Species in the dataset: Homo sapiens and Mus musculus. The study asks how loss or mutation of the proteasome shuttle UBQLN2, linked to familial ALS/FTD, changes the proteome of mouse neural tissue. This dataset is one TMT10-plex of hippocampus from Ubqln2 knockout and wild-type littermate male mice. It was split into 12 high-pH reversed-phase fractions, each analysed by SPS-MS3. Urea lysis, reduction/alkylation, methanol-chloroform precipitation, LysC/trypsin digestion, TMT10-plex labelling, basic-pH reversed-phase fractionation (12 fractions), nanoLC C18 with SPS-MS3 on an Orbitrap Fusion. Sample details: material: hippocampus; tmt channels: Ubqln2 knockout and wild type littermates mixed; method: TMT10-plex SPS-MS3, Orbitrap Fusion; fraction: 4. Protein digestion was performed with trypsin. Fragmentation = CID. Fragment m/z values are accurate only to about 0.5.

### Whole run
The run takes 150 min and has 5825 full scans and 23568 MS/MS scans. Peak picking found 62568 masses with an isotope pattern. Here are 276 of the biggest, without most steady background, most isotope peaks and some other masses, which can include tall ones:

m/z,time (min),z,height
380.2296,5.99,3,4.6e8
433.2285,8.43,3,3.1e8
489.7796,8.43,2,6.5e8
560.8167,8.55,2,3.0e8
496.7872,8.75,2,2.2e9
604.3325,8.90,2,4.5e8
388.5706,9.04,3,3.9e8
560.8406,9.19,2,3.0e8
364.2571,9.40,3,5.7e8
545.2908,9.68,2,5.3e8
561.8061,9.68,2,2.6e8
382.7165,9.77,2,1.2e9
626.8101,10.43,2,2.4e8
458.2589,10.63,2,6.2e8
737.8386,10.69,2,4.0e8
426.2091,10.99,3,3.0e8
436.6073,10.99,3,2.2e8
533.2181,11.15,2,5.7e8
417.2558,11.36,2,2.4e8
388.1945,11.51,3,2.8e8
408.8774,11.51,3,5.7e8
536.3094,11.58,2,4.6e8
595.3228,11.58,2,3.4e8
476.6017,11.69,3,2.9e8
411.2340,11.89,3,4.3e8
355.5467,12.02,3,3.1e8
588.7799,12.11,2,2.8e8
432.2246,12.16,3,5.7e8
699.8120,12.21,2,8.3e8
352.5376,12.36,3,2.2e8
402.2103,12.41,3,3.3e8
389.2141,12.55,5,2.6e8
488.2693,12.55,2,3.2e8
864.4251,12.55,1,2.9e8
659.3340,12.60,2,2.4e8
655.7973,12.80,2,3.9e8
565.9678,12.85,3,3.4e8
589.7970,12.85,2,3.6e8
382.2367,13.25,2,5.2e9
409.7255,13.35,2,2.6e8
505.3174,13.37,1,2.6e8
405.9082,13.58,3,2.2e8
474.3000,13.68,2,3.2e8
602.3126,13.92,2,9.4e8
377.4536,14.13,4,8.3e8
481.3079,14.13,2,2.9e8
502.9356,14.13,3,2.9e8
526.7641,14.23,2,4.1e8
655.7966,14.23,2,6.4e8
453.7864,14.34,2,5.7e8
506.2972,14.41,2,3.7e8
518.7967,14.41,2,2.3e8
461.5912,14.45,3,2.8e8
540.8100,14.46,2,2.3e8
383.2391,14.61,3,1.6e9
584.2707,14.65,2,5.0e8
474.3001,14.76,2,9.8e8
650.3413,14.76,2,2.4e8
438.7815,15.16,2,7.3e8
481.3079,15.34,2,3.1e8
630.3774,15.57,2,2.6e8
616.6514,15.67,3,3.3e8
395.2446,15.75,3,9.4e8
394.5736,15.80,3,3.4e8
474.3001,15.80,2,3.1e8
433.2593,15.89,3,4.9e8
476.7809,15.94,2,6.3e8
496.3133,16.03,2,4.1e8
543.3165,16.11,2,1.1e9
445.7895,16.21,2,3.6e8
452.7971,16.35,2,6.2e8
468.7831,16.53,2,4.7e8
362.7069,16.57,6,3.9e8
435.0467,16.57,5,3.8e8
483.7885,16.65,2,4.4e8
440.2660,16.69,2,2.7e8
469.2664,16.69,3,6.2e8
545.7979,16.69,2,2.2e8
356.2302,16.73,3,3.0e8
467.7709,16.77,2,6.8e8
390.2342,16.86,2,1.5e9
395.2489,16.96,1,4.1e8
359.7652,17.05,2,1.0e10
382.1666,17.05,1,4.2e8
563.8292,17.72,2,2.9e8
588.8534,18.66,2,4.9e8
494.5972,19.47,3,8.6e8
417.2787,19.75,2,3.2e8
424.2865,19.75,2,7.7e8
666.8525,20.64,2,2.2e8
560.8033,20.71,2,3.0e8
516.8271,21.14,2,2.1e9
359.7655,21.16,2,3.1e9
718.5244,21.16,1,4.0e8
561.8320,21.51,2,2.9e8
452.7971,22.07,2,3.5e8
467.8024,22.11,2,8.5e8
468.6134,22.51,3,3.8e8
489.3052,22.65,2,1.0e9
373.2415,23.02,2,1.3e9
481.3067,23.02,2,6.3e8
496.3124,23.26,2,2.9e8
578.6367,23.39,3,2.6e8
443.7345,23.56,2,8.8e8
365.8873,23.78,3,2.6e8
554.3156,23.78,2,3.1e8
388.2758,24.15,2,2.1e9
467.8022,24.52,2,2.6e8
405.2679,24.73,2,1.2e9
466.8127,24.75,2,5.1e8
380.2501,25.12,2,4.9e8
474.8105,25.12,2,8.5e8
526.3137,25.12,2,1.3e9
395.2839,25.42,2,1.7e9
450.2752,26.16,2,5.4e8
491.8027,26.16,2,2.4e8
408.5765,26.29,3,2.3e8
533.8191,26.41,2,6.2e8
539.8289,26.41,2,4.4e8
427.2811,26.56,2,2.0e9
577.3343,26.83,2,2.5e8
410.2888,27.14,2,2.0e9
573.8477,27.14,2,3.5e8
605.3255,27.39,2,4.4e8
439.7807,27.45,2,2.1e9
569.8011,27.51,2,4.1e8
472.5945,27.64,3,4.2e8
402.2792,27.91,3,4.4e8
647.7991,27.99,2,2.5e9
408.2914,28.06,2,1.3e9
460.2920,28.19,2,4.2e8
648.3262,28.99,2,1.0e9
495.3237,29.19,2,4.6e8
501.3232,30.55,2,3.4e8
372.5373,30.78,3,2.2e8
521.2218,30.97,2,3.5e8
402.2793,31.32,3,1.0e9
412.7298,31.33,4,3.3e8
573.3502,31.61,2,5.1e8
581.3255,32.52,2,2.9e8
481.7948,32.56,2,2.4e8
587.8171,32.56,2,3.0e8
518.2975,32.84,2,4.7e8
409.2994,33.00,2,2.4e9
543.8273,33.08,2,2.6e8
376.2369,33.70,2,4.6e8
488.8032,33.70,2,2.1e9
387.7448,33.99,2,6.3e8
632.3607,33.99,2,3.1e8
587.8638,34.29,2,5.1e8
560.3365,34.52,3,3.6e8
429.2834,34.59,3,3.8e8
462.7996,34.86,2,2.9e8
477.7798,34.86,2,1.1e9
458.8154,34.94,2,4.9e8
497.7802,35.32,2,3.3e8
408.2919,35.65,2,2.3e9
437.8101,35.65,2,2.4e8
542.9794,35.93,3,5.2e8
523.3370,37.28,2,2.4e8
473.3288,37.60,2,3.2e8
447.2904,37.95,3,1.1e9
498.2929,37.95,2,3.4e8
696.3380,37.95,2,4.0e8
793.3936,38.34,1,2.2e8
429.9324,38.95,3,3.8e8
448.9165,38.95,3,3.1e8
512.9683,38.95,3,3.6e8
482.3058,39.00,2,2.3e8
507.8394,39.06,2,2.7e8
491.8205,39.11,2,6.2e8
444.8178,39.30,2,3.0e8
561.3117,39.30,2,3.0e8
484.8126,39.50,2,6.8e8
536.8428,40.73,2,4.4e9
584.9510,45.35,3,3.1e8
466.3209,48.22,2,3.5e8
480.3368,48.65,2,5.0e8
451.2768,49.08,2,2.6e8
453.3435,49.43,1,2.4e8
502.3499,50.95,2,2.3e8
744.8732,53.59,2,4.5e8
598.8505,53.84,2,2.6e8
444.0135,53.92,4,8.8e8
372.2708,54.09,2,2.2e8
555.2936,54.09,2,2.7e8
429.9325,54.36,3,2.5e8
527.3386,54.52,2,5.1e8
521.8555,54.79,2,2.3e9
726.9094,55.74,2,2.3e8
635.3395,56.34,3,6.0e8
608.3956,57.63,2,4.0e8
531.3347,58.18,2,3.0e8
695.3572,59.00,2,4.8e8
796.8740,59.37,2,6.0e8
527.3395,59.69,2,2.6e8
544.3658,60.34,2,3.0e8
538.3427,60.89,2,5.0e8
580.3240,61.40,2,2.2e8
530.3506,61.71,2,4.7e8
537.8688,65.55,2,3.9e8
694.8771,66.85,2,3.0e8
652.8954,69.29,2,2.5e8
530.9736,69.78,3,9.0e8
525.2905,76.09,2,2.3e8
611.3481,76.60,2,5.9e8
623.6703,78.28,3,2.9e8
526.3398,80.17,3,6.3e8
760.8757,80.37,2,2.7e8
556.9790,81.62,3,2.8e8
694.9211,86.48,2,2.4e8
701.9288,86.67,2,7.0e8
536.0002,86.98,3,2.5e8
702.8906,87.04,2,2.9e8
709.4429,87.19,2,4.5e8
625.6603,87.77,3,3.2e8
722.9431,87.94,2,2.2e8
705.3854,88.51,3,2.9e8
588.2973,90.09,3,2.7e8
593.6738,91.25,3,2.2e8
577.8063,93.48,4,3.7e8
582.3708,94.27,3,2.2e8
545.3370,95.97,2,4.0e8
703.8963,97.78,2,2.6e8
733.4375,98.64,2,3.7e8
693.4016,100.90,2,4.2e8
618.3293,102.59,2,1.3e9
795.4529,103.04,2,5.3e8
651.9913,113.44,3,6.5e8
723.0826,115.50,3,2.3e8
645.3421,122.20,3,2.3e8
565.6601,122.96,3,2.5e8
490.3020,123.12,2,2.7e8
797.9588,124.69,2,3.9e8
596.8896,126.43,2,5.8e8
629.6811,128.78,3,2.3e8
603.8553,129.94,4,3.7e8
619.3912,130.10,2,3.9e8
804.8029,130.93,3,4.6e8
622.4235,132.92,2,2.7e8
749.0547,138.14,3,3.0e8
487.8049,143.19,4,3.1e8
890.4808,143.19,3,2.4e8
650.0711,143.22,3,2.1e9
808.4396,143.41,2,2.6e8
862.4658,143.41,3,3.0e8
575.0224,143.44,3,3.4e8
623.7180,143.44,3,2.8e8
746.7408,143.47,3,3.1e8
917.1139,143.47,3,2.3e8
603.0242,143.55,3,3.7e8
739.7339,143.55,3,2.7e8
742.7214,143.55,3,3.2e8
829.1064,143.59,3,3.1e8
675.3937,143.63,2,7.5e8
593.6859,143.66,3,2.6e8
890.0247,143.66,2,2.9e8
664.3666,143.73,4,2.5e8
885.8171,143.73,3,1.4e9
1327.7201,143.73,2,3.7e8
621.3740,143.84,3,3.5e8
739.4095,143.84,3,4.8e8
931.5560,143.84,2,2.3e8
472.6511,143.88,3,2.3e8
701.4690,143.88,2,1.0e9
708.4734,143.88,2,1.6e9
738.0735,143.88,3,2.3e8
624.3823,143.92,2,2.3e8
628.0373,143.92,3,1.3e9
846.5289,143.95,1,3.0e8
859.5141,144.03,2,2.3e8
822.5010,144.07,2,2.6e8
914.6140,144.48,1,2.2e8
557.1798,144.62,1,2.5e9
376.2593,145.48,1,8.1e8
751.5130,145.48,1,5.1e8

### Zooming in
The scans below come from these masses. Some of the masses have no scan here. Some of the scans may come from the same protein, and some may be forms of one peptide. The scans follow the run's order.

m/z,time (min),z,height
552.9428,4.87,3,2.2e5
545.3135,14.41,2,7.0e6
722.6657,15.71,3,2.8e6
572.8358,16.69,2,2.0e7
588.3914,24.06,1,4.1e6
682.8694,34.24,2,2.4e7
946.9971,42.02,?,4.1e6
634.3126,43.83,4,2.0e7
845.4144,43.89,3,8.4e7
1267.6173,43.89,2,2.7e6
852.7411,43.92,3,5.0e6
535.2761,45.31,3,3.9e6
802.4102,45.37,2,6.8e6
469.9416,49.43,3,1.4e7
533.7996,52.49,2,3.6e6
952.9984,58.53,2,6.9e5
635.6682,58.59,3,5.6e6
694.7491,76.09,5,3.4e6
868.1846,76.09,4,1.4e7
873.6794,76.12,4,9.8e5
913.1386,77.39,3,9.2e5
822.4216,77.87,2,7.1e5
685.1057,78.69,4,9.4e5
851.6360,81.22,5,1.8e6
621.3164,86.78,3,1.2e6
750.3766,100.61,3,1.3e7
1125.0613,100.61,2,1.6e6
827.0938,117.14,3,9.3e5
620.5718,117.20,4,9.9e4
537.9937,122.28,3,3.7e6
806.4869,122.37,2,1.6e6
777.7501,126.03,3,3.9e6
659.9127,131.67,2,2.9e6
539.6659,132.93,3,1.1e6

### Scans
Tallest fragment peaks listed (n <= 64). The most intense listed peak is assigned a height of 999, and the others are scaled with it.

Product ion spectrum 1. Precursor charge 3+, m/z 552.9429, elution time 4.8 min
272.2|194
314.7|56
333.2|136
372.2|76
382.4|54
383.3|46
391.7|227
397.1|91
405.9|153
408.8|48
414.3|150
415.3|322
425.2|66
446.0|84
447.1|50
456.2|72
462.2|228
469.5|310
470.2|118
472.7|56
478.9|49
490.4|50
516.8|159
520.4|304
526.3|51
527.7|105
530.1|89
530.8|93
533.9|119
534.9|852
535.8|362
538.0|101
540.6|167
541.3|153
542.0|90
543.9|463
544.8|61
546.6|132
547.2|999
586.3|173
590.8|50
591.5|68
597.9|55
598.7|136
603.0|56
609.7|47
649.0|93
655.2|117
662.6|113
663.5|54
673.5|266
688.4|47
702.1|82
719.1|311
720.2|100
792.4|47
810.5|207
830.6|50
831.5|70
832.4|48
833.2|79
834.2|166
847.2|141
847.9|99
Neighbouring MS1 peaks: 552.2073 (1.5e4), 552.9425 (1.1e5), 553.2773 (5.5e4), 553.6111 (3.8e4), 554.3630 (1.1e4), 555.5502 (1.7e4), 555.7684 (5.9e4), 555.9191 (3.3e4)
Possible sequences: {"(tmt)-EVQSHQQEEASR": "secure, 98%"}
Ions assigned: 547.2 = p-18(3+); 719.1 = y6; 469.5 = b6(2+); 673.5 = b4; 462.2 = y4; 810.5 = b5; 586.3 = b3; 405.9 = b5(2+); 847.2 = y7; 598.7 = b8(2+); 333.2 = y3; 533.9 = b7(2+); 720.2 = y6+i; 792.4 = b5-18

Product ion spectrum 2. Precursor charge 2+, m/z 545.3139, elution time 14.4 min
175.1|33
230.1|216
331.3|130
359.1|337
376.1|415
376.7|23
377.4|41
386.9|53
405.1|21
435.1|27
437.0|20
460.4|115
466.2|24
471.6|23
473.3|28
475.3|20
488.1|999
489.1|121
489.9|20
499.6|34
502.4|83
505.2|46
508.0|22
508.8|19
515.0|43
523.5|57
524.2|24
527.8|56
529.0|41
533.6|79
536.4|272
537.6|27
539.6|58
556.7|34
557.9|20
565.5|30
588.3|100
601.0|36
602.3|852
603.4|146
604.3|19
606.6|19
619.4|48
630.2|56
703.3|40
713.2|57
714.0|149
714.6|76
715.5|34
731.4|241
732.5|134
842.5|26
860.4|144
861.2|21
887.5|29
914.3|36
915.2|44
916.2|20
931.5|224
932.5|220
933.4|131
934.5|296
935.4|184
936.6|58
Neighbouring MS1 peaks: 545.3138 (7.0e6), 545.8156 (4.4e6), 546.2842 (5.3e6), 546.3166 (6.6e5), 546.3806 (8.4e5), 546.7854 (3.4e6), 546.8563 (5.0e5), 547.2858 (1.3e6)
Possible sequences: {"(tmt)-TAAEEALR": "uncertain, 50%", "(tmt)-ERSEALR": "outside chance, 10%"}
Different peptides fit this precursor.
Ions assigned, taking the likeliest candidate: 488.1 = y4; 602.3 = b4; 359.1 = y3; 536.4 = p-18(2+); 731.4 = b5; 603.4 = b4+i; 732.5 = b5+i; 331.3 = b1; 489.1 = y4+i; 713.2 = b5-18; 703.3 = a5; 175.1 = y1; 887.5 = a7; 473.3 = b3

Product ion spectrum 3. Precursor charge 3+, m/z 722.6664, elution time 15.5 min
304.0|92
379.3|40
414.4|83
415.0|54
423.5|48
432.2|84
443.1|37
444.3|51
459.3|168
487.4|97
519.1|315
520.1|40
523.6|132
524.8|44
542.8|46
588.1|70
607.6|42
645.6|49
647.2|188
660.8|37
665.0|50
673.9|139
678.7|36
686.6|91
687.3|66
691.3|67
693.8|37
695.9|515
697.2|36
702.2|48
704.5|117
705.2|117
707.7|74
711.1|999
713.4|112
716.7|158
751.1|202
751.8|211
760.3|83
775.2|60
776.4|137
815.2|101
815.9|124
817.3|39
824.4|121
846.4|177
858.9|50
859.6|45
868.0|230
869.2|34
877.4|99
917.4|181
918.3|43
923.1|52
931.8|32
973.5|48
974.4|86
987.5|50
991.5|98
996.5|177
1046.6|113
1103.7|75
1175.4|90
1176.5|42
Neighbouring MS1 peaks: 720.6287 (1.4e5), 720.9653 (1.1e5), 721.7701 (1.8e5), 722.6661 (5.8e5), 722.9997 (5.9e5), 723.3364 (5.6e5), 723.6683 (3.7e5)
Possible sequences: {"(tmt)-PAM(ox)ETAAEENTEQSQER": "secure, 99%"}
Ions assigned: 695.9 = b11(2+); 519.1 = y4; 868.0 = b14(2+); 647.2 = y5; 917.4 = b7; 996.5 = b16(2+); 846.4 = b6; 716.7 = p-18(3+); 776.4 = y6; 523.6 = b8(2+); 824.4 = b13(2+); 1046.6 = b8; 877.4 = y7; 991.5 = y8; 487.4 = y8-18(2+); 304.0 = y2; 1175.4 = b9; 432.2 = y3; 760.3 = b12(2+); 775.2 = b5; 923.1 = b15-18(2+); 858.9 = b14-18(2+); 987.5 = b16-18(2+); 973.5 = y8-18; 918.3 = b7+i; 1176.5 = b9+i; 520.1 = y4+i; 660.8 = y11(2+)

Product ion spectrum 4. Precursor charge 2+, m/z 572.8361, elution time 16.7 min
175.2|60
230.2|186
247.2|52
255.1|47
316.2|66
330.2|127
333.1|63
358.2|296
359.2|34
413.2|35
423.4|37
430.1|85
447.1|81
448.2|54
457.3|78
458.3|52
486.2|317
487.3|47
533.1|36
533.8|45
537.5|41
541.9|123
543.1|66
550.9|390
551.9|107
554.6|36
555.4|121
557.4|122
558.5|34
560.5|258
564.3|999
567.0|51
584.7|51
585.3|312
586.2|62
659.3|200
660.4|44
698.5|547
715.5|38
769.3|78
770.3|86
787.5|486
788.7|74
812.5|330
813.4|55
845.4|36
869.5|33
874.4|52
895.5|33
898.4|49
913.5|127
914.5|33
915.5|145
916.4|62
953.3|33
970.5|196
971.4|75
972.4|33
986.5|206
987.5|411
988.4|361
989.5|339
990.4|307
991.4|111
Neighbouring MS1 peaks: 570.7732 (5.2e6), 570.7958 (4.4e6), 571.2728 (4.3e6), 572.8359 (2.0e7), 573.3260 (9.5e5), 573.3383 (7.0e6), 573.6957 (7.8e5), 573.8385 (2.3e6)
Possible sequences: {"(tmt)-QQVLNTGR": "secure, 99%"}
Ions assigned: 564.3 = p-18(2+); 698.5 = b4; 787.5 = y7; 812.5 = b5; 486.2 = b2; 585.3 = b3; 358.2 = b1; 560.5 = y5; 659.3 = y6; 970.5 = b7; 330.2 = a1; 913.5 = b6; 557.4 = a3; 770.3 = y7-17; 430.1 = y4-17; 447.1 = y4; 769.3 = y7-18; 971.4 = b7+i; 316.2 = y3-17; 333.1 = y3; 586.2 = b3+i; 813.4 = b5+i; 487.3 = b2+i; 660.4 = y6+i; 359.2 = b1+i; 895.5 = b6-18; 914.5 = b6+i

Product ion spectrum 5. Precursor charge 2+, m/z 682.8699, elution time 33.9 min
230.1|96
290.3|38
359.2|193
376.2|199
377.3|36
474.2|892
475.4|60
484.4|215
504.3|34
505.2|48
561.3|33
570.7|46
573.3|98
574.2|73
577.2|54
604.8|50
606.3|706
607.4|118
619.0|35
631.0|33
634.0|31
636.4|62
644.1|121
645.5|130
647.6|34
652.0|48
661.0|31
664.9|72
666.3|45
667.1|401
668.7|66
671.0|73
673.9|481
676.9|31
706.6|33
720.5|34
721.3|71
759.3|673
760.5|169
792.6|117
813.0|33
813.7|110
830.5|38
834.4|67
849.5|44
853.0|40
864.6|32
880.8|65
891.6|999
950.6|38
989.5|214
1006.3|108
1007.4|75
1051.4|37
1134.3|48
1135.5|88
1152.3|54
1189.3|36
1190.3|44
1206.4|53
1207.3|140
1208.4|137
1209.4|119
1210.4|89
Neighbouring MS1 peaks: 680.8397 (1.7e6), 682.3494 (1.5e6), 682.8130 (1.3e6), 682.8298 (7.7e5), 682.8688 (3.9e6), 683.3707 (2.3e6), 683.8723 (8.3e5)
Possible sequences: {"(tmt)-EDVAEDTK(tmt)": "favoured, 75%", "(tmt)-EDVADETK(tmt)": "outside chance, 15%"}
The peaks leave doubt about the order of one residue pair.
Ions assigned, taking the likeliest candidate: 891.6 = y6; 474.2 = b2; 673.9 = p-18(2+); 989.5 = b7; 376.2 = y1; 359.2 = b1; 644.1 = b4; 792.6 = y5; 1006.3 = y7; 573.3 = b3; 1007.4 = y7+i; 721.3 = y4; 475.4 = b2+i; 377.3 = y1+i

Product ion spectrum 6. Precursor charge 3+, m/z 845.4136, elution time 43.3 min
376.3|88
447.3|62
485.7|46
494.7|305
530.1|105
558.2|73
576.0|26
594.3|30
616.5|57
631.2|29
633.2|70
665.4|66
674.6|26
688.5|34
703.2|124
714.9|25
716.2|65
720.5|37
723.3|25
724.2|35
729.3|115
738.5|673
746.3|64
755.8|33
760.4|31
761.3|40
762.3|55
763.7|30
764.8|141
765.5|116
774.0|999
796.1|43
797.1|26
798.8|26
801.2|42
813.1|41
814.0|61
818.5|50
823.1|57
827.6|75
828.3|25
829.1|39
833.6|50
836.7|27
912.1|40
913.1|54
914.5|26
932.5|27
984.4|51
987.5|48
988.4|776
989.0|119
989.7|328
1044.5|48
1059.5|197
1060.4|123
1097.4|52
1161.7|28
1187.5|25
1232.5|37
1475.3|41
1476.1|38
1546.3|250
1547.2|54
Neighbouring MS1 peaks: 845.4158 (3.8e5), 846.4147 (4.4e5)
Possible sequences: {"(tmt)-AGEASAESTGAADGAAPEEGEAK(tmt)": "secure, 99%"}
Ions assigned: 774.0 = b16(2+); 988.4 = y7; 738.5 = b15(2+); 494.7 = y7(2+); 1059.5 = y8; 764.8 = b16-18(2+); 703.2 = b14(2+); 1060.4 = y8+i; 989.0 = y19(2+); 729.3 = b15-18(2+); 530.1 = y8(2+) or a4; 376.3 = y1; 633.2 = y4; 716.2 = b6; 447.3 = y2; 762.3 = y5; 1044.5 = b21(2+); 1232.5 = b12; 594.3 = y10(2+); 932.5 = b8; 1187.5 = y10

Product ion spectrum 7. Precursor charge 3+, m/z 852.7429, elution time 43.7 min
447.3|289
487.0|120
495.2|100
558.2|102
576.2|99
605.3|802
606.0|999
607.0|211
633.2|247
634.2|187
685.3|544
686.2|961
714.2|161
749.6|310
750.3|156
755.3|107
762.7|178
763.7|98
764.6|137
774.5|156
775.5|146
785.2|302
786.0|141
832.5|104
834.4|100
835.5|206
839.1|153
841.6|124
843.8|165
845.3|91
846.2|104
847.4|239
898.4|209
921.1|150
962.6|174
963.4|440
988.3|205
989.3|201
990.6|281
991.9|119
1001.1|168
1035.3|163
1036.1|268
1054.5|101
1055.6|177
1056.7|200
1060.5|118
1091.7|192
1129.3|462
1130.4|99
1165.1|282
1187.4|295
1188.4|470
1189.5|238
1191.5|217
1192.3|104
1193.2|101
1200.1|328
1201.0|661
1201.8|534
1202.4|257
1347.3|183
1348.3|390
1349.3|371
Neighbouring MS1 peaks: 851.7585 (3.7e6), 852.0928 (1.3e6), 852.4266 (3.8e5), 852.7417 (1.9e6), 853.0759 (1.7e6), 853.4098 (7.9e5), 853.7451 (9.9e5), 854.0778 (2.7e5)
Possible sequences: {"(tmt)-AGEASAESTGAADGAAPEEGEAK(tmt) and a sodium ion in place of a proton (+21.982 Da), position not fixed by the fragments": "uncertain, 40%"}
Ions assigned: 685.3 = b13(2+); 749.6 = b15(2+); 785.2 = b16(2+); 1187.4 = y10; 447.3 = y2; 633.2 = y4; 988.3 = y7; 1055.6 = b21(2+); 962.6 = b19(2+); 1035.3 = y20(2+); 921.1 = y17(2+); 487.0 = b3; 558.2 = b4; 576.2 = y3; 845.3 = b7

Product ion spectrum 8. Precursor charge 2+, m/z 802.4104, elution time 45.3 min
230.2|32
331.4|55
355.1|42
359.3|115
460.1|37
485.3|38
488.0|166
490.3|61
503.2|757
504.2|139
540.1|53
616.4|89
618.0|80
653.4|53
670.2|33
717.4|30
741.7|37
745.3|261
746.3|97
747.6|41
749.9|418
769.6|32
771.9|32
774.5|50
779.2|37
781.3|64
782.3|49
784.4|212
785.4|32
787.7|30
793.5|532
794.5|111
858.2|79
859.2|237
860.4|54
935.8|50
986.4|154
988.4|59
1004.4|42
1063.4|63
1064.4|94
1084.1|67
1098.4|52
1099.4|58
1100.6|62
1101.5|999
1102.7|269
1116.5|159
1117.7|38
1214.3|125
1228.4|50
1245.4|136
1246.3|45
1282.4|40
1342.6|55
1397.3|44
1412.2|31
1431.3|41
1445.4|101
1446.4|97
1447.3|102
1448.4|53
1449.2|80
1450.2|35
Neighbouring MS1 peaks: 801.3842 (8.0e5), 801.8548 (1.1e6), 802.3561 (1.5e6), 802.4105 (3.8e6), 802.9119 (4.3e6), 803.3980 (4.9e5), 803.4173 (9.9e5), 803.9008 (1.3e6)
Possible sequences: {"(tmt)-EEQELQDIQSR": "secure, 99%"}
Ions assigned: 1101.5 = b7; 503.2 = y4; 793.5 = p-18(2+); 1102.7 = b7+i; 745.3 = b4; 859.2 = y7; 488.0 = b2; 1116.5 = y9; 986.4 = b6; 504.2 = y4+i; 1245.4 = y10; 1214.3 = b8; 359.3 = b1; 616.4 = b3; 618.0 = y5; 858.2 = b5; 988.4 = y8; 1099.4 = y9-17; 1342.6 = b9; 860.4 = y7+i; 1098.4 = y9-18; 1246.3 = y10+i; 1117.7 = y9+i; 485.3 = y4-18; 460.1 = a2; 717.4 = a4

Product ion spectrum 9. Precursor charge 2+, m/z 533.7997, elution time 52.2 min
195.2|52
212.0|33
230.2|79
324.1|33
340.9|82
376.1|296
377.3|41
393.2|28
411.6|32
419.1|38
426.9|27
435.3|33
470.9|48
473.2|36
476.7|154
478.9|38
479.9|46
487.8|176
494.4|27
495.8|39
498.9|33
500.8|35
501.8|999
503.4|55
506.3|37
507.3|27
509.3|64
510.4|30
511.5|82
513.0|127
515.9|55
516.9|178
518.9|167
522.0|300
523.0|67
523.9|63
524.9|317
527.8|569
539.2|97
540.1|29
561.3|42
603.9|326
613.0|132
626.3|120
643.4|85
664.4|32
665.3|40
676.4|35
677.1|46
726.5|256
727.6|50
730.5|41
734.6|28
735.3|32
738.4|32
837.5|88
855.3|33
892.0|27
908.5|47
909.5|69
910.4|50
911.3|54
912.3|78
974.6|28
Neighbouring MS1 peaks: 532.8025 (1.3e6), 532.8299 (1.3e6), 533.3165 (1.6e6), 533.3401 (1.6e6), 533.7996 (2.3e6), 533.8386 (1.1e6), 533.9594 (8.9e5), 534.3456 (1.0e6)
Possible sequences: no peptide assigned

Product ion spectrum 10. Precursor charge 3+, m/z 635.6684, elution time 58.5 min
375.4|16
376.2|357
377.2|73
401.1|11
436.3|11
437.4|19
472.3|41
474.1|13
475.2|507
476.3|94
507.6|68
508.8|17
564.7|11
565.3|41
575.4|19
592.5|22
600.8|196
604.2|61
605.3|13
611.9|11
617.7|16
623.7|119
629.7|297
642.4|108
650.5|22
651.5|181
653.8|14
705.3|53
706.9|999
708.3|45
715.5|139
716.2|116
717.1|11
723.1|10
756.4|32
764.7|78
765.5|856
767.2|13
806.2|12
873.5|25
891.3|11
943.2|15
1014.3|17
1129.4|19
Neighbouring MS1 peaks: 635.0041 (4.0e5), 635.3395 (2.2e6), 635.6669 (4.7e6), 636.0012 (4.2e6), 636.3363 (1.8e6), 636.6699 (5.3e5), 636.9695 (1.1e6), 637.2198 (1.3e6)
Possible sequences: {"(tmt)-ESEPQ(deam)AAADATEVK(tmt)": "probable, 90%"}
Ions assigned: 706.9 = b12-18(2+); 765.5 = b13(2+); 475.2 = y2; 376.2 = y1; 629.7 = p-18(3+); 600.8 = b10(2+); 651.5 = b11(2+); 715.5 = b12(2+); 642.4 = b11-18(2+); 476.3 = y2+i; 377.2 = y1+i; 507.6 = b8(2+); 604.2 = y3; 705.3 = y4; 472.3 = b7(2+); 565.3 = b9(2+); 756.4 = b13-18(2+); 873.5 = y6-18; 605.3 = y3+i

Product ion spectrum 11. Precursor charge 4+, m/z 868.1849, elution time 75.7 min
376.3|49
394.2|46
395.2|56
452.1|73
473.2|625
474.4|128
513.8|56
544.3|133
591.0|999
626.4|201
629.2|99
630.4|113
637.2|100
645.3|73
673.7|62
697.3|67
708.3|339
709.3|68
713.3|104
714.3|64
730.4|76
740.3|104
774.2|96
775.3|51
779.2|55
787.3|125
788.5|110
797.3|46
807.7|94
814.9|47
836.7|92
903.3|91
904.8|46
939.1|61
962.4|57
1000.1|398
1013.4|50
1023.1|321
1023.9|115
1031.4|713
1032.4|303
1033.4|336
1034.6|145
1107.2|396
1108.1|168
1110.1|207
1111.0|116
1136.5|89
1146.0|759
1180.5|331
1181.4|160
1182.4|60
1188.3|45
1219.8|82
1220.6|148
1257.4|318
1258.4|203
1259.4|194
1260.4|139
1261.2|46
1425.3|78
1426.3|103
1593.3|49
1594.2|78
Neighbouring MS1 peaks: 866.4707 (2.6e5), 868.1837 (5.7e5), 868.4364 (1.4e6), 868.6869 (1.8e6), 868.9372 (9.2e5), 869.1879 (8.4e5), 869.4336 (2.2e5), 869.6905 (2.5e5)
Possible sequences: {"(tmt)-SEGAAEEQPEPAPAPEQEAAAPGPAAGGEAPK(tmt)": "secure, 99%"}
Ions assigned: 591.0 = y11(2+); 1146.0 = b21(2+); 1031.4 = b8; 473.2 = y2; 1107.2 = y22(2+); 1180.5 = y11; 1023.1 = y20(2+); 1257.4 = b10; 1032.4 = b8+i; 1110.1 = b20(2+); 1258.4 = b10+i; 626.4 = y12(2+); 1181.4 = y11+i; 1220.6 = y24(2+); 544.3 = y3; 474.4 = y2+i; 787.3 = y6; 713.3 = b12(2+) or y5-17; 629.2 = b10(2+); 774.2 = b6; 903.3 = b7; 1136.5 = b21-18(2+); 730.4 = y5; 645.3 = b5; 452.1 = b7(2+); 697.3 = y14(2+); 939.1 = y18(2+); 513.8 = y9(2+); 775.3 = b6+i; 1013.4 = b8-18; 376.3 = y1; 797.3 = b14(2+); 394.2 = y6(2+)

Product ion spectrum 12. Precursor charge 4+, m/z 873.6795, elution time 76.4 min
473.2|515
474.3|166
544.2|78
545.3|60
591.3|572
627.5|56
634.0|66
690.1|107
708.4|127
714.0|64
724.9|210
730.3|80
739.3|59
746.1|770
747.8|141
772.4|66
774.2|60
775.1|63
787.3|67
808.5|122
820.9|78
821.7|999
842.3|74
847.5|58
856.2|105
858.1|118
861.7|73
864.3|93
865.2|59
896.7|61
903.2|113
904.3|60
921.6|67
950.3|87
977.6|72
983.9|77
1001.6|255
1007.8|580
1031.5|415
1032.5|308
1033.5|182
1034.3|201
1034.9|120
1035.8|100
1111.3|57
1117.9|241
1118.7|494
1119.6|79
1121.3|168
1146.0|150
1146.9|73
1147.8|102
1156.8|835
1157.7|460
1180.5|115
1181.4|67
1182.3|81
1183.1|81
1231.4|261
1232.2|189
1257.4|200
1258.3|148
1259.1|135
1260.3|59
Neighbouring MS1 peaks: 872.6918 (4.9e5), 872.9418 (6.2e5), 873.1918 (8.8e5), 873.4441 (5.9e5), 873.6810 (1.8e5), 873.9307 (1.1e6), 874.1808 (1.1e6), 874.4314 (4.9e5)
Possible sequences: {"(tmt)-SEGAAEEQPEPAPAPEQEAAAPGPAAGGEAPK(tmt), carrying a sodium ion in place of a proton (+21.982 Da) at an undetermined site": "uncertain, 40%"}
Ions assigned: 1156.8 = b21(2+); 473.2 = y2; 1031.5 = b8; 1032.5 = b8+i; 1231.4 = y24(2+); 1117.9 = y22(2+); 1034.3 = y20(2+); 1257.4 = b10; 1121.3 = b20(2+); 474.3 = y2+i; 1258.3 = b10+i; 1180.5 = y11; 903.2 = b7; 950.3 = y18(2+); 1182.3 = y23(2+); 730.3 = y5; 544.2 = y3; 787.3 = y6; 1181.4 = y11+i; 774.2 = b6; 904.3 = b7+i; 1111.3 = b9-17

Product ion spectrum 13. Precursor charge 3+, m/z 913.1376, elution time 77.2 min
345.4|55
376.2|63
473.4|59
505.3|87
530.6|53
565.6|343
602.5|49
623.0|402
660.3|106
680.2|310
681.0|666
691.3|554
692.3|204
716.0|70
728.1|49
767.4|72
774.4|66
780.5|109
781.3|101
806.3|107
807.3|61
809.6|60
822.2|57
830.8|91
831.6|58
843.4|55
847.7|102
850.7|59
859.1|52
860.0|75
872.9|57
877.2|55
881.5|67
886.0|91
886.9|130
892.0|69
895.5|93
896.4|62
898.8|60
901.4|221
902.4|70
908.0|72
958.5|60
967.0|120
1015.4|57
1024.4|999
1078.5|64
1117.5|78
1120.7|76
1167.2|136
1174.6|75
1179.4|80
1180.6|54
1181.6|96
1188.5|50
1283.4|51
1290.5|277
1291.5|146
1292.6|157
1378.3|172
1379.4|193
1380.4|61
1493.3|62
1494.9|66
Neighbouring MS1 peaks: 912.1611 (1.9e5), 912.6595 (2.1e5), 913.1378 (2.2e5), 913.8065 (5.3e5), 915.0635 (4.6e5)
Possible sequences: {"(tmt)-DQALK(tmt)DDDAETGLTDGEEK(tmt)": "secure, 99%"}
Ions assigned: 1024.4 = b15(2+); 691.3 = y4; 623.0 = b7(2+); 565.6 = b6(2+); 680.2 = b8(2+); 1290.5 = y10-17; 692.3 = y4+i; 1291.5 = y10-17+i; 967.0 = b14(2+); 780.5 = b10(2+); 806.3 = y5; 1181.6 = b18(2+); 830.8 = b11(2+); 505.3 = y2; 716.0 = b9(2+); 376.2 = y1; 807.3 = y5+i

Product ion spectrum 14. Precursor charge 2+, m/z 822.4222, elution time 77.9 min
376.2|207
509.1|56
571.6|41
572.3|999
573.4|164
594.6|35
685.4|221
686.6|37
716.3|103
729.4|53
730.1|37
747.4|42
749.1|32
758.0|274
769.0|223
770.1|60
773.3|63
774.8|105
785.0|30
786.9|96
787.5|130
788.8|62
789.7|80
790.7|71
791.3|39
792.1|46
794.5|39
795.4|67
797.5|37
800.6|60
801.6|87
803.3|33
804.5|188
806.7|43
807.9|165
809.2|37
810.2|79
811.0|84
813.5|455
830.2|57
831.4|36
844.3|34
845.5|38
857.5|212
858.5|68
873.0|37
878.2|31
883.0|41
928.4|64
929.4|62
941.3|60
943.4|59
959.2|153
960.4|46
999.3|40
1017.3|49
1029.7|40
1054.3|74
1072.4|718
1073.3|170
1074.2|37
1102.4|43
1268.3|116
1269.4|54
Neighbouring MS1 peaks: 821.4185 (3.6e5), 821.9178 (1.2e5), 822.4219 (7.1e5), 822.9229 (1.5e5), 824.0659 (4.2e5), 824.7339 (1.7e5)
Possible sequences: {"(ac)-SGPSDETAGDLPVK(tmt)": "secure, 98%"}
Ions assigned: 572.3 = y3; 1072.4 = b11; 813.5 = p-18(2+); 758.0 = y13(2+); 685.4 = y4; 857.5 = y6; 376.2 = y1; 1073.3 = b11+i; 573.4 = y3+i; 959.2 = b10; 1268.3 = b13; 716.3 = b7; 1054.3 = b11-18; 858.5 = y6+i; 928.4 = y7; 941.3 = b10-18; 800.6 = y5; 1269.4 = b13+i; 729.4 = y12(2+); 686.6 = y4+i; 844.3 = b9

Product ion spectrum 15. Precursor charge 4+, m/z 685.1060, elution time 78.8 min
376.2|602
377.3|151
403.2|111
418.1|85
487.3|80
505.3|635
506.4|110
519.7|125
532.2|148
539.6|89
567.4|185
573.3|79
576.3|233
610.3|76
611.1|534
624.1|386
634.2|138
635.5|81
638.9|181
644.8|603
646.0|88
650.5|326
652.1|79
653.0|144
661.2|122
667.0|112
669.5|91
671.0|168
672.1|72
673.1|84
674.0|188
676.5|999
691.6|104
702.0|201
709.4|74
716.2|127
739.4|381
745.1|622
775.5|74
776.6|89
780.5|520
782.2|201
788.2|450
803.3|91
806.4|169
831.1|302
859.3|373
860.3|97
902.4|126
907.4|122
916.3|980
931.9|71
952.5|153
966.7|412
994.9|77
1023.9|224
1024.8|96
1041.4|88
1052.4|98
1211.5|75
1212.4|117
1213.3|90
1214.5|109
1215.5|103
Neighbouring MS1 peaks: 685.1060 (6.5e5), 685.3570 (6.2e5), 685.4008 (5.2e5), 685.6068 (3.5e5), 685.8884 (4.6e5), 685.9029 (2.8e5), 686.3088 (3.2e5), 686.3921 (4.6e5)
The same neutral mass as scan 13, in a different charge state, but 2 min later. Recurring here: that scan's b9(2+), b10(2+), b11(2+), b14(2+), y1, y2, y4 and y5.
Possible sequences: {"(tmt)-DQALK(tmt)DDDAETGLTDGEEK(tmt)": "secure, 99%"}
Ions assigned: 916.3 = b13(2+); 505.3 = y2; 376.2 = y1; 780.5 = b10(2+); 966.7 = b14(2+); 859.3 = b12(2+); 831.1 = b11(2+); 1023.9 = b15(2+); 806.4 = y5; 377.3 = y1+i; 634.2 = y3; 716.2 = b9(2+); 907.4 = y6; 506.4 = y2+i; 691.6 = y4; 1052.4 = b16(2+); 1041.4 = y15(2+); 487.3 = y2-18

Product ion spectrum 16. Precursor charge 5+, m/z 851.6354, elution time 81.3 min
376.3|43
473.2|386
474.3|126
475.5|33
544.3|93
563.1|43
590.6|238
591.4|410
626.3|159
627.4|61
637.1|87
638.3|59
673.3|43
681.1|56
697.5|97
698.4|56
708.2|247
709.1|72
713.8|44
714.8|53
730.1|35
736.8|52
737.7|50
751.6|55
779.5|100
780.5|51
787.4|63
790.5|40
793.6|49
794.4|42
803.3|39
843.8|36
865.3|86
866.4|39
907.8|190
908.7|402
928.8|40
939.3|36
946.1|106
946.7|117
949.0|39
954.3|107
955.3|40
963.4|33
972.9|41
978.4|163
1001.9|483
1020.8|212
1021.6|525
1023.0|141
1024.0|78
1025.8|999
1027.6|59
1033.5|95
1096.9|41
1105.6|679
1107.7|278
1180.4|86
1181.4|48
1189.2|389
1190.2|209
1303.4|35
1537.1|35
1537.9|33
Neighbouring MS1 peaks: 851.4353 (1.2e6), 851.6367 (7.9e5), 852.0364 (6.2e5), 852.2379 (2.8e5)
Possible sequences: {"(tmt)-AEPEK(tmt)SEGAAEEQPEPAPAPEQEAAAPGPAAGGEAPK(tmt) with an M+1 precursor": "probable, 85%"}
Ions assigned: 1189.2 = b19(2+); 473.2 = y2; 907.8 = b13(2+); 626.3 = y12(2+); 1023.0 = y20(2+); 474.3 = y2+i; 779.5 = b11(2+); 697.5 = y14(2+); 544.3 = y3; 1180.4 = y11 or b19-18(2+); 787.4 = y6; 714.8 = b10(2+); 673.3 = y4; 376.3 = y1; 939.3 = y18(2+)

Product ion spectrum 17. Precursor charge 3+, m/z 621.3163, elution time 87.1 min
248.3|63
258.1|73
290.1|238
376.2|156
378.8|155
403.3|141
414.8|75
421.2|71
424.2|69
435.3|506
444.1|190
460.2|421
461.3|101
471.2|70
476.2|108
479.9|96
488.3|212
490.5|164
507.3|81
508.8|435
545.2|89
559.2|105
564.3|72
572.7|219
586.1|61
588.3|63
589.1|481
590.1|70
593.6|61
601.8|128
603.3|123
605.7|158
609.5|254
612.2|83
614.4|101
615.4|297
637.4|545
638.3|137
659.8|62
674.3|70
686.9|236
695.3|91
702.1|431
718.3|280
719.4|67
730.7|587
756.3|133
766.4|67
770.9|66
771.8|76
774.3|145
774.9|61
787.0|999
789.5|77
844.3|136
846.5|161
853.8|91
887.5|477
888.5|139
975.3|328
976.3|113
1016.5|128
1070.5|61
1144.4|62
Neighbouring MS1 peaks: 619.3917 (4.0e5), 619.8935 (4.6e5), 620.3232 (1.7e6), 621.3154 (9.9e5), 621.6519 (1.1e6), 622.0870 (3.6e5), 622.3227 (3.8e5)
Possible sequences: {"(tmt)-SIEQSIEQEEGLN(deam)R": "secure, 99%"}
Ions assigned: 787.0 = b12(2+); 730.7 = b11(2+); 637.4 = b9(2+); 589.1 = y5; 887.5 = b6; 508.8 = b7(2+); 702.1 = b10(2+); 460.2 = y4; 975.3 = y8; 615.4 = p-18(3+); 718.3 = y6; 290.1 = y2; 572.7 = b8(2+); 488.3 = y8(2+); 846.5 = y7; 774.3 = b5; 403.3 = y3; 888.5 = b6+i; 844.3 = b13(2+); 756.3 = b5-18; 1016.5 = b7; 976.3 = y8+i; 559.2 = b3; 461.3 = y4+i; 545.2 = y9(2+); 414.8 = y7-18(2+); 590.1 = y5+i; 719.4 = y6+i; 588.3 = y10(2+); 1144.4 = b8; 1070.5 = y9-18

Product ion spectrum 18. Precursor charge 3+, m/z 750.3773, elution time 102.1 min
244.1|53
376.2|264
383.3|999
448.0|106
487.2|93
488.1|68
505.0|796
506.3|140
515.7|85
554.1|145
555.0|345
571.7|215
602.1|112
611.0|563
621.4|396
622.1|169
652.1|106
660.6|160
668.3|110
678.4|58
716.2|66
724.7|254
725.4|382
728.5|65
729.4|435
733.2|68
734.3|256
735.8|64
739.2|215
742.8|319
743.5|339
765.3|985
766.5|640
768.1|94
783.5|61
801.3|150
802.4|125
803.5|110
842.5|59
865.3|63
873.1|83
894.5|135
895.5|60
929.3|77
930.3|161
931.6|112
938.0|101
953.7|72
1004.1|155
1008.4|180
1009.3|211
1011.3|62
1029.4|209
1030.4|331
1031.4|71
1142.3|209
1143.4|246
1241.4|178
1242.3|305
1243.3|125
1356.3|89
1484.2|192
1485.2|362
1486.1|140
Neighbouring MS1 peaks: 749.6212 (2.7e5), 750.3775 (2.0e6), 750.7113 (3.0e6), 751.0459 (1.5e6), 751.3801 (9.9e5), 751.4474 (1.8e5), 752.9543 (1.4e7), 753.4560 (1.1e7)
Possible sequences: {"NETGGGEGVEVLVNEPYEK(tmt)": "secure, 99%"}
Ions assigned: 383.3 = y4(2+); 765.3 = y4; 505.0 = y2; 611.0 = y8(2+); 621.4 = b13(2+); 725.4 = y10(2+); 742.8 = b15(2+); 376.2 = y1; 571.7 = b12(2+); 1029.4 = b11; 1142.3 = b12; 1008.4 = y6; 1241.4 = b13; 930.3 = b10; 660.6 = y9(2+); 801.3 = b9; 554.1 = y7(2+); 894.5 = y5; 668.3 = y3; 448.0 = y5(2+); 487.2 = y2-18; 873.1 = b17(2+); 1011.3 = b11-18; 895.5 = y5+i; 678.4 = b14(2+); 244.1 = b2

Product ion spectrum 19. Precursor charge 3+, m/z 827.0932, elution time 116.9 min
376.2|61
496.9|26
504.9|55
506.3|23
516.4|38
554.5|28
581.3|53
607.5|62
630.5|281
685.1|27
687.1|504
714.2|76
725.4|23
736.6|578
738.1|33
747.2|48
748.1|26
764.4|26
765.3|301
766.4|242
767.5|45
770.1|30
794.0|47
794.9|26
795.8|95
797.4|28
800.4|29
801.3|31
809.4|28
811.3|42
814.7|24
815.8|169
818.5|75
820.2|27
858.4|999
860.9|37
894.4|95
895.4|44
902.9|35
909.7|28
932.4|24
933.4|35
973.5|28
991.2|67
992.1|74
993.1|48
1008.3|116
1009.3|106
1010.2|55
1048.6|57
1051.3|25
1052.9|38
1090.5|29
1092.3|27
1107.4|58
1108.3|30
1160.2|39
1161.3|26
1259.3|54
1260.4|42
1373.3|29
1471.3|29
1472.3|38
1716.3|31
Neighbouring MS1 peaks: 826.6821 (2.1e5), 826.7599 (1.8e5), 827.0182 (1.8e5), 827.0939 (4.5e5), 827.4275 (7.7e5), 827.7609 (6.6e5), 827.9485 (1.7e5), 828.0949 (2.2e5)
Relative to scan 18, the neutral mass is about 230.15 Da heavier. Shared peaks include scan 18's y1, y4, y5 and y6. Moved by the same mass, divided by the ion's charge: scan 18's b10 to 1160.2, b12(2+) to 687.1, b13(2+) to 736.6.
Possible sequences: {"(tmt)-N(deam)ETGGGEGVEVLVNEPYEK(tmt)": "probable, 85%"}
Ions assigned: 858.4 = b15(2+) or y13-18(2+); 736.6 = b13(2+); 687.1 = b12(2+); 765.3 = y4; 630.5 = b11(2+); 1008.3 = y6; 894.4 = y5; 376.2 = y1; 1107.4 = y7; 747.2 = y4-18; 895.4 = y5+i; 1160.2 = b10; 1108.3 = y7+i; 1090.5 = y7-17; 748.1 = y4-18+i; 1161.3 = b10+i; 932.4 = b8

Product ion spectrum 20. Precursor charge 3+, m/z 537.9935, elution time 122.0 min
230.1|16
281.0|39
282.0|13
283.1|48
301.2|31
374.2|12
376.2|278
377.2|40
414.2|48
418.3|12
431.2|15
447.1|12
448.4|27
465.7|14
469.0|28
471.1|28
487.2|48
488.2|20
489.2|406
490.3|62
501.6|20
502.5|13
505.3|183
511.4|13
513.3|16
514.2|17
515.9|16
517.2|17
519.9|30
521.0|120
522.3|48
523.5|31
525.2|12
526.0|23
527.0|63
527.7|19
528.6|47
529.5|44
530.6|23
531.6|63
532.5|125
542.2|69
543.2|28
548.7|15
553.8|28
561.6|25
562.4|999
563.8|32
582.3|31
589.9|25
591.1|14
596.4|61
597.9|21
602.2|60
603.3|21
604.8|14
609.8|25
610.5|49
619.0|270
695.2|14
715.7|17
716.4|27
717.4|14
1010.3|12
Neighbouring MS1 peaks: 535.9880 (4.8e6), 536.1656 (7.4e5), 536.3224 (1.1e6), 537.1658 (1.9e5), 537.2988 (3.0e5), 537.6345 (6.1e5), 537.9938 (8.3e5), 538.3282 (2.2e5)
Possible sequences: {"(tmt)-ALQPPC(cam)NLLK(tmt)": "secure, 99%"}
Ions assigned: 562.4 = b8(2+); 489.2 = y2; 376.2 = y1; 619.0 = b9(2+); 542.2 = b3; 490.3 = y2+i; 487.2 = y6(2+); 414.2 = b2; 377.2 = y1+i; 301.2 = b1; 543.2 = b3+i; 716.4 = y4; 717.4 = y4+i

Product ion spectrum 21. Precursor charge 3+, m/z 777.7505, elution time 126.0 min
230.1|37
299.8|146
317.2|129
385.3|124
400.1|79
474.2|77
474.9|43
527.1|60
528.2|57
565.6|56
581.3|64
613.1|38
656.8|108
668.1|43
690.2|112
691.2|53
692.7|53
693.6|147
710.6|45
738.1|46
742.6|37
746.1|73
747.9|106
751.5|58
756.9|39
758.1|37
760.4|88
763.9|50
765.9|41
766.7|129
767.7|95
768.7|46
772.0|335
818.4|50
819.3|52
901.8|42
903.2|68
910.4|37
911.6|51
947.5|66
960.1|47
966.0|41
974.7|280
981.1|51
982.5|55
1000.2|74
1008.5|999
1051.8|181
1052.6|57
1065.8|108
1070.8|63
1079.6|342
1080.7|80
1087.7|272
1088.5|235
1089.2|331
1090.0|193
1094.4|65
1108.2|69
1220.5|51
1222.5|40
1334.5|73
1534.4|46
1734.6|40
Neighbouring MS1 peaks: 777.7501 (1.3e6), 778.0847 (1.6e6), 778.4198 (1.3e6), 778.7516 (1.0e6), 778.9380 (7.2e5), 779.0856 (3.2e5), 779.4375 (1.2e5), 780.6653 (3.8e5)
Possible sequences: {"(tmt)-SPLYQEC(cam)LLAEAEGRPLR": "secure, 99%"}
Ions assigned: 772.0 = p-18(3+); 299.8 = y5(2+); 317.2 = b1; 385.3 = y3; 690.2 = b4; 903.2 = y15(2+); 947.5 = b6; 581.3 = y5-17; 691.2 = b4+i; 1220.5 = b8; 818.4 = b5; 613.1 = y11(2+)

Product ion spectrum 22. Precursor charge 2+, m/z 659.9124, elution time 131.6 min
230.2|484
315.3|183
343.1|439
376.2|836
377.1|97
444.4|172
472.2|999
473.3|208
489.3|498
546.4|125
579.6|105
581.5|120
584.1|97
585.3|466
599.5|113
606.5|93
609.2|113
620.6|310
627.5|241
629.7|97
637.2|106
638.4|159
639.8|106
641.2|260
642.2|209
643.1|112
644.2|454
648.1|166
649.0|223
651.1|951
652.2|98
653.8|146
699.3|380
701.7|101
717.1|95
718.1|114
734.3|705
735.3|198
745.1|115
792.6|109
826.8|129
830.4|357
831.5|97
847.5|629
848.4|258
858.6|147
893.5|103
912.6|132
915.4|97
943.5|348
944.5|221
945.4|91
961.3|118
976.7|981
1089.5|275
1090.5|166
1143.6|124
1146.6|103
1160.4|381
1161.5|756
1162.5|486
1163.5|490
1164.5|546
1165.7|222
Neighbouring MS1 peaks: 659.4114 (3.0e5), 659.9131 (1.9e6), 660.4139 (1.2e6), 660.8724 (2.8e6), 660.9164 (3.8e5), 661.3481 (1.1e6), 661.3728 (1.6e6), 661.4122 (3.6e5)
Possible sequences: {"(tmt)-LEINMLK(tmt)": "secure, 99%"}
Ions assigned: 472.2 = b2; 976.7 = y6; 651.1 = p-18(2+); 376.2 = y1; 734.3 = y4; 847.5 = y5; 489.3 = y2; 585.3 = b3; 343.1 = b1; 699.3 = b4; 830.4 = b5; 943.5 = b6; 848.4 = y5+i; 944.5 = b6+i; 473.3 = b2+i; 735.3 = y4+i; 315.3 = a1; 444.4 = a2; 831.5 = b5+i; 915.4 = a6; 377.1 = y1+i

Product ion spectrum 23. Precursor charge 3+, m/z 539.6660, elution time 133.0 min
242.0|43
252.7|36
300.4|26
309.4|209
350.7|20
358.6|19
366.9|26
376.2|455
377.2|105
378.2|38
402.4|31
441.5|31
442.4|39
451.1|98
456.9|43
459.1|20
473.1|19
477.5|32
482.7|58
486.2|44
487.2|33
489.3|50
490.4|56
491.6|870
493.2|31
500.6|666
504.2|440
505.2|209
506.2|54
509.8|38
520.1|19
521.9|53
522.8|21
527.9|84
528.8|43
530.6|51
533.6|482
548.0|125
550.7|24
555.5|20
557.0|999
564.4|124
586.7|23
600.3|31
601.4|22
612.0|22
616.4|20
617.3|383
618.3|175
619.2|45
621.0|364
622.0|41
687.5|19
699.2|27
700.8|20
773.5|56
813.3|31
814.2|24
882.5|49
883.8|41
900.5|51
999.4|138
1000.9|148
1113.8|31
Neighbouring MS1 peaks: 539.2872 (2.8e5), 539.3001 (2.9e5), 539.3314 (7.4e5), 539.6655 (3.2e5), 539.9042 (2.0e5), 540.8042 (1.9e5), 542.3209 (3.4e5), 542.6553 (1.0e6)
Possible sequences: none found

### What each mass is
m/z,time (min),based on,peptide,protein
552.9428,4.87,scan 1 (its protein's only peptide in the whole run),(tmt)-EVQSHQQEEASR,Ccdc92b (rests on one peptide)
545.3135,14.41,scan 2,(tmt)-TAAEEALR (only a guess),-
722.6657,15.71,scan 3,(tmt)-PAM(ox)ETAAEENTEQSQER,Gpm6b
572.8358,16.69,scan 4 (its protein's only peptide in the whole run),(tmt)-QQVLNTGR,Tenm4 (rests on one peptide)
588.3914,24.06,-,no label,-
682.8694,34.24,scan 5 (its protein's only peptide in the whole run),(tmt)-EDVAEDTK(tmt) (uncertain),"GMIP, if the peptide is right (rests on one peptide)"
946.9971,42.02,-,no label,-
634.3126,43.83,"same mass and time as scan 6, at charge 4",(tmt)-AGEASAESTGAADGAAPEEGEAK(tmt),Basp1
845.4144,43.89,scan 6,(tmt)-AGEASAESTGAADGAAPEEGEAK(tmt),Basp1
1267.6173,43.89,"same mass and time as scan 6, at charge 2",(tmt)-AGEASAESTGAADGAAPEEGEAK(tmt),Basp1
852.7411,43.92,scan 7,(tmt)-AGEASAESTGAADGAAPEEGEAK(tmt) + a sodium ion in place of a proton (+21.982 Da) (site open) (only a guess),"Basp1, if the peptide is right"
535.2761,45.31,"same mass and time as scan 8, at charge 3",(tmt)-EEQELQDIQSR,Gpm6b
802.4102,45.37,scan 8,(tmt)-EEQELQDIQSR,Gpm6b
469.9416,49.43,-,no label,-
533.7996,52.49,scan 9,no label,-
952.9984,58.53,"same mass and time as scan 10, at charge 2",(tmt)-ESEPQ(deam)AAADATEVK(tmt),Basp1
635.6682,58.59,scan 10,(tmt)-ESEPQ(deam)AAADATEVK(tmt),Basp1
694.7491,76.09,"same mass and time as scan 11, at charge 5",(tmt)-SEGAAEEQPEPAPAPEQEAAAPGPAAGGEAPK(tmt),Basp1
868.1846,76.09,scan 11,(tmt)-SEGAAEEQPEPAPAPEQEAAAPGPAAGGEAPK(tmt),Basp1
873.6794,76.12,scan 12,"(tmt)-SEGAAEEQPEPAPAPEQEAAAPGPAAGGEAPK(tmt), carrying a sodium ion in place of a proton (+21.982 Da) at an undetermined site (only a guess)","Basp1, if the peptide is right"
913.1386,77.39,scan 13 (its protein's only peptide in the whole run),(tmt)-DQALK(tmt)DDDAETGLTDGEEK(tmt),Syt1 (rests on one peptide)
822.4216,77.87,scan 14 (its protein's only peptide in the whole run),(ac)-SGPSDETAGDLPVK(tmt),Rpgrip1l (rests on one peptide)
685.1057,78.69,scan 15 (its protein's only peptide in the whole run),(tmt)-DQALK(tmt)DDDAETGLTDGEEK(tmt),Syt1 (rests on one peptide)
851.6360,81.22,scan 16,(tmt)-AEPEK(tmt)SEGAAEEQPEPAPAPEQEAAAPGPAAGGEAPK(tmt) with an M+1 precursor,Basp1
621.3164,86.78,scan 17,(tmt)-SIEQSIEQEEGLN(deam)R,Stx1a
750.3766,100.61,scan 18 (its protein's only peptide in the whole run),NETGGGEGVEVLVNEPYEK(tmt),Pitpna (rests on one peptide)
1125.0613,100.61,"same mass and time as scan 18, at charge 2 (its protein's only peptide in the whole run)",NETGGGEGVEVLVNEPYEK(tmt),Pitpna (rests on one peptide)
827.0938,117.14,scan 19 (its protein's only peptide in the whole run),(tmt)-N(deam)ETGGGEGVEVLVNEPYEK(tmt),Pitpna (rests on one peptide)
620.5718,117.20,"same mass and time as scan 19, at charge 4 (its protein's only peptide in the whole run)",(tmt)-N(deam)ETGGGEGVEVLVNEPYEK(tmt),Pitpna (rests on one peptide)
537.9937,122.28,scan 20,(tmt)-ALQPPC(cam)NLLK(tmt),Acsl6
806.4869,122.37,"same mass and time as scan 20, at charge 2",(tmt)-ALQPPC(cam)NLLK(tmt),Acsl6
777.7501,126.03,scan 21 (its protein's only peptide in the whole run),(tmt)-SPLYQEC(cam)LLAEAEGRPLR,Rgs14 (rests on one peptide)
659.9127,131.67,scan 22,(tmt)-LEINMLK(tmt),Map4k4
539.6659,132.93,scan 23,no label,-

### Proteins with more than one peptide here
- Scans 3 and 8: 2 peptides of Neuronal membrane glycoprotein M6-b (Gpm6b, P35803). These scans cover residues 3-19 and 309-319 of its 328 residues.
- Scans 6, 10, 11 and 16: 4 peptides of Brain acid soluble protein 1 (Basp1, Q91XV3). These scans cover residues 39-52 and 87-146 of its 226 residues. Scans 7 and 12 may belong here too.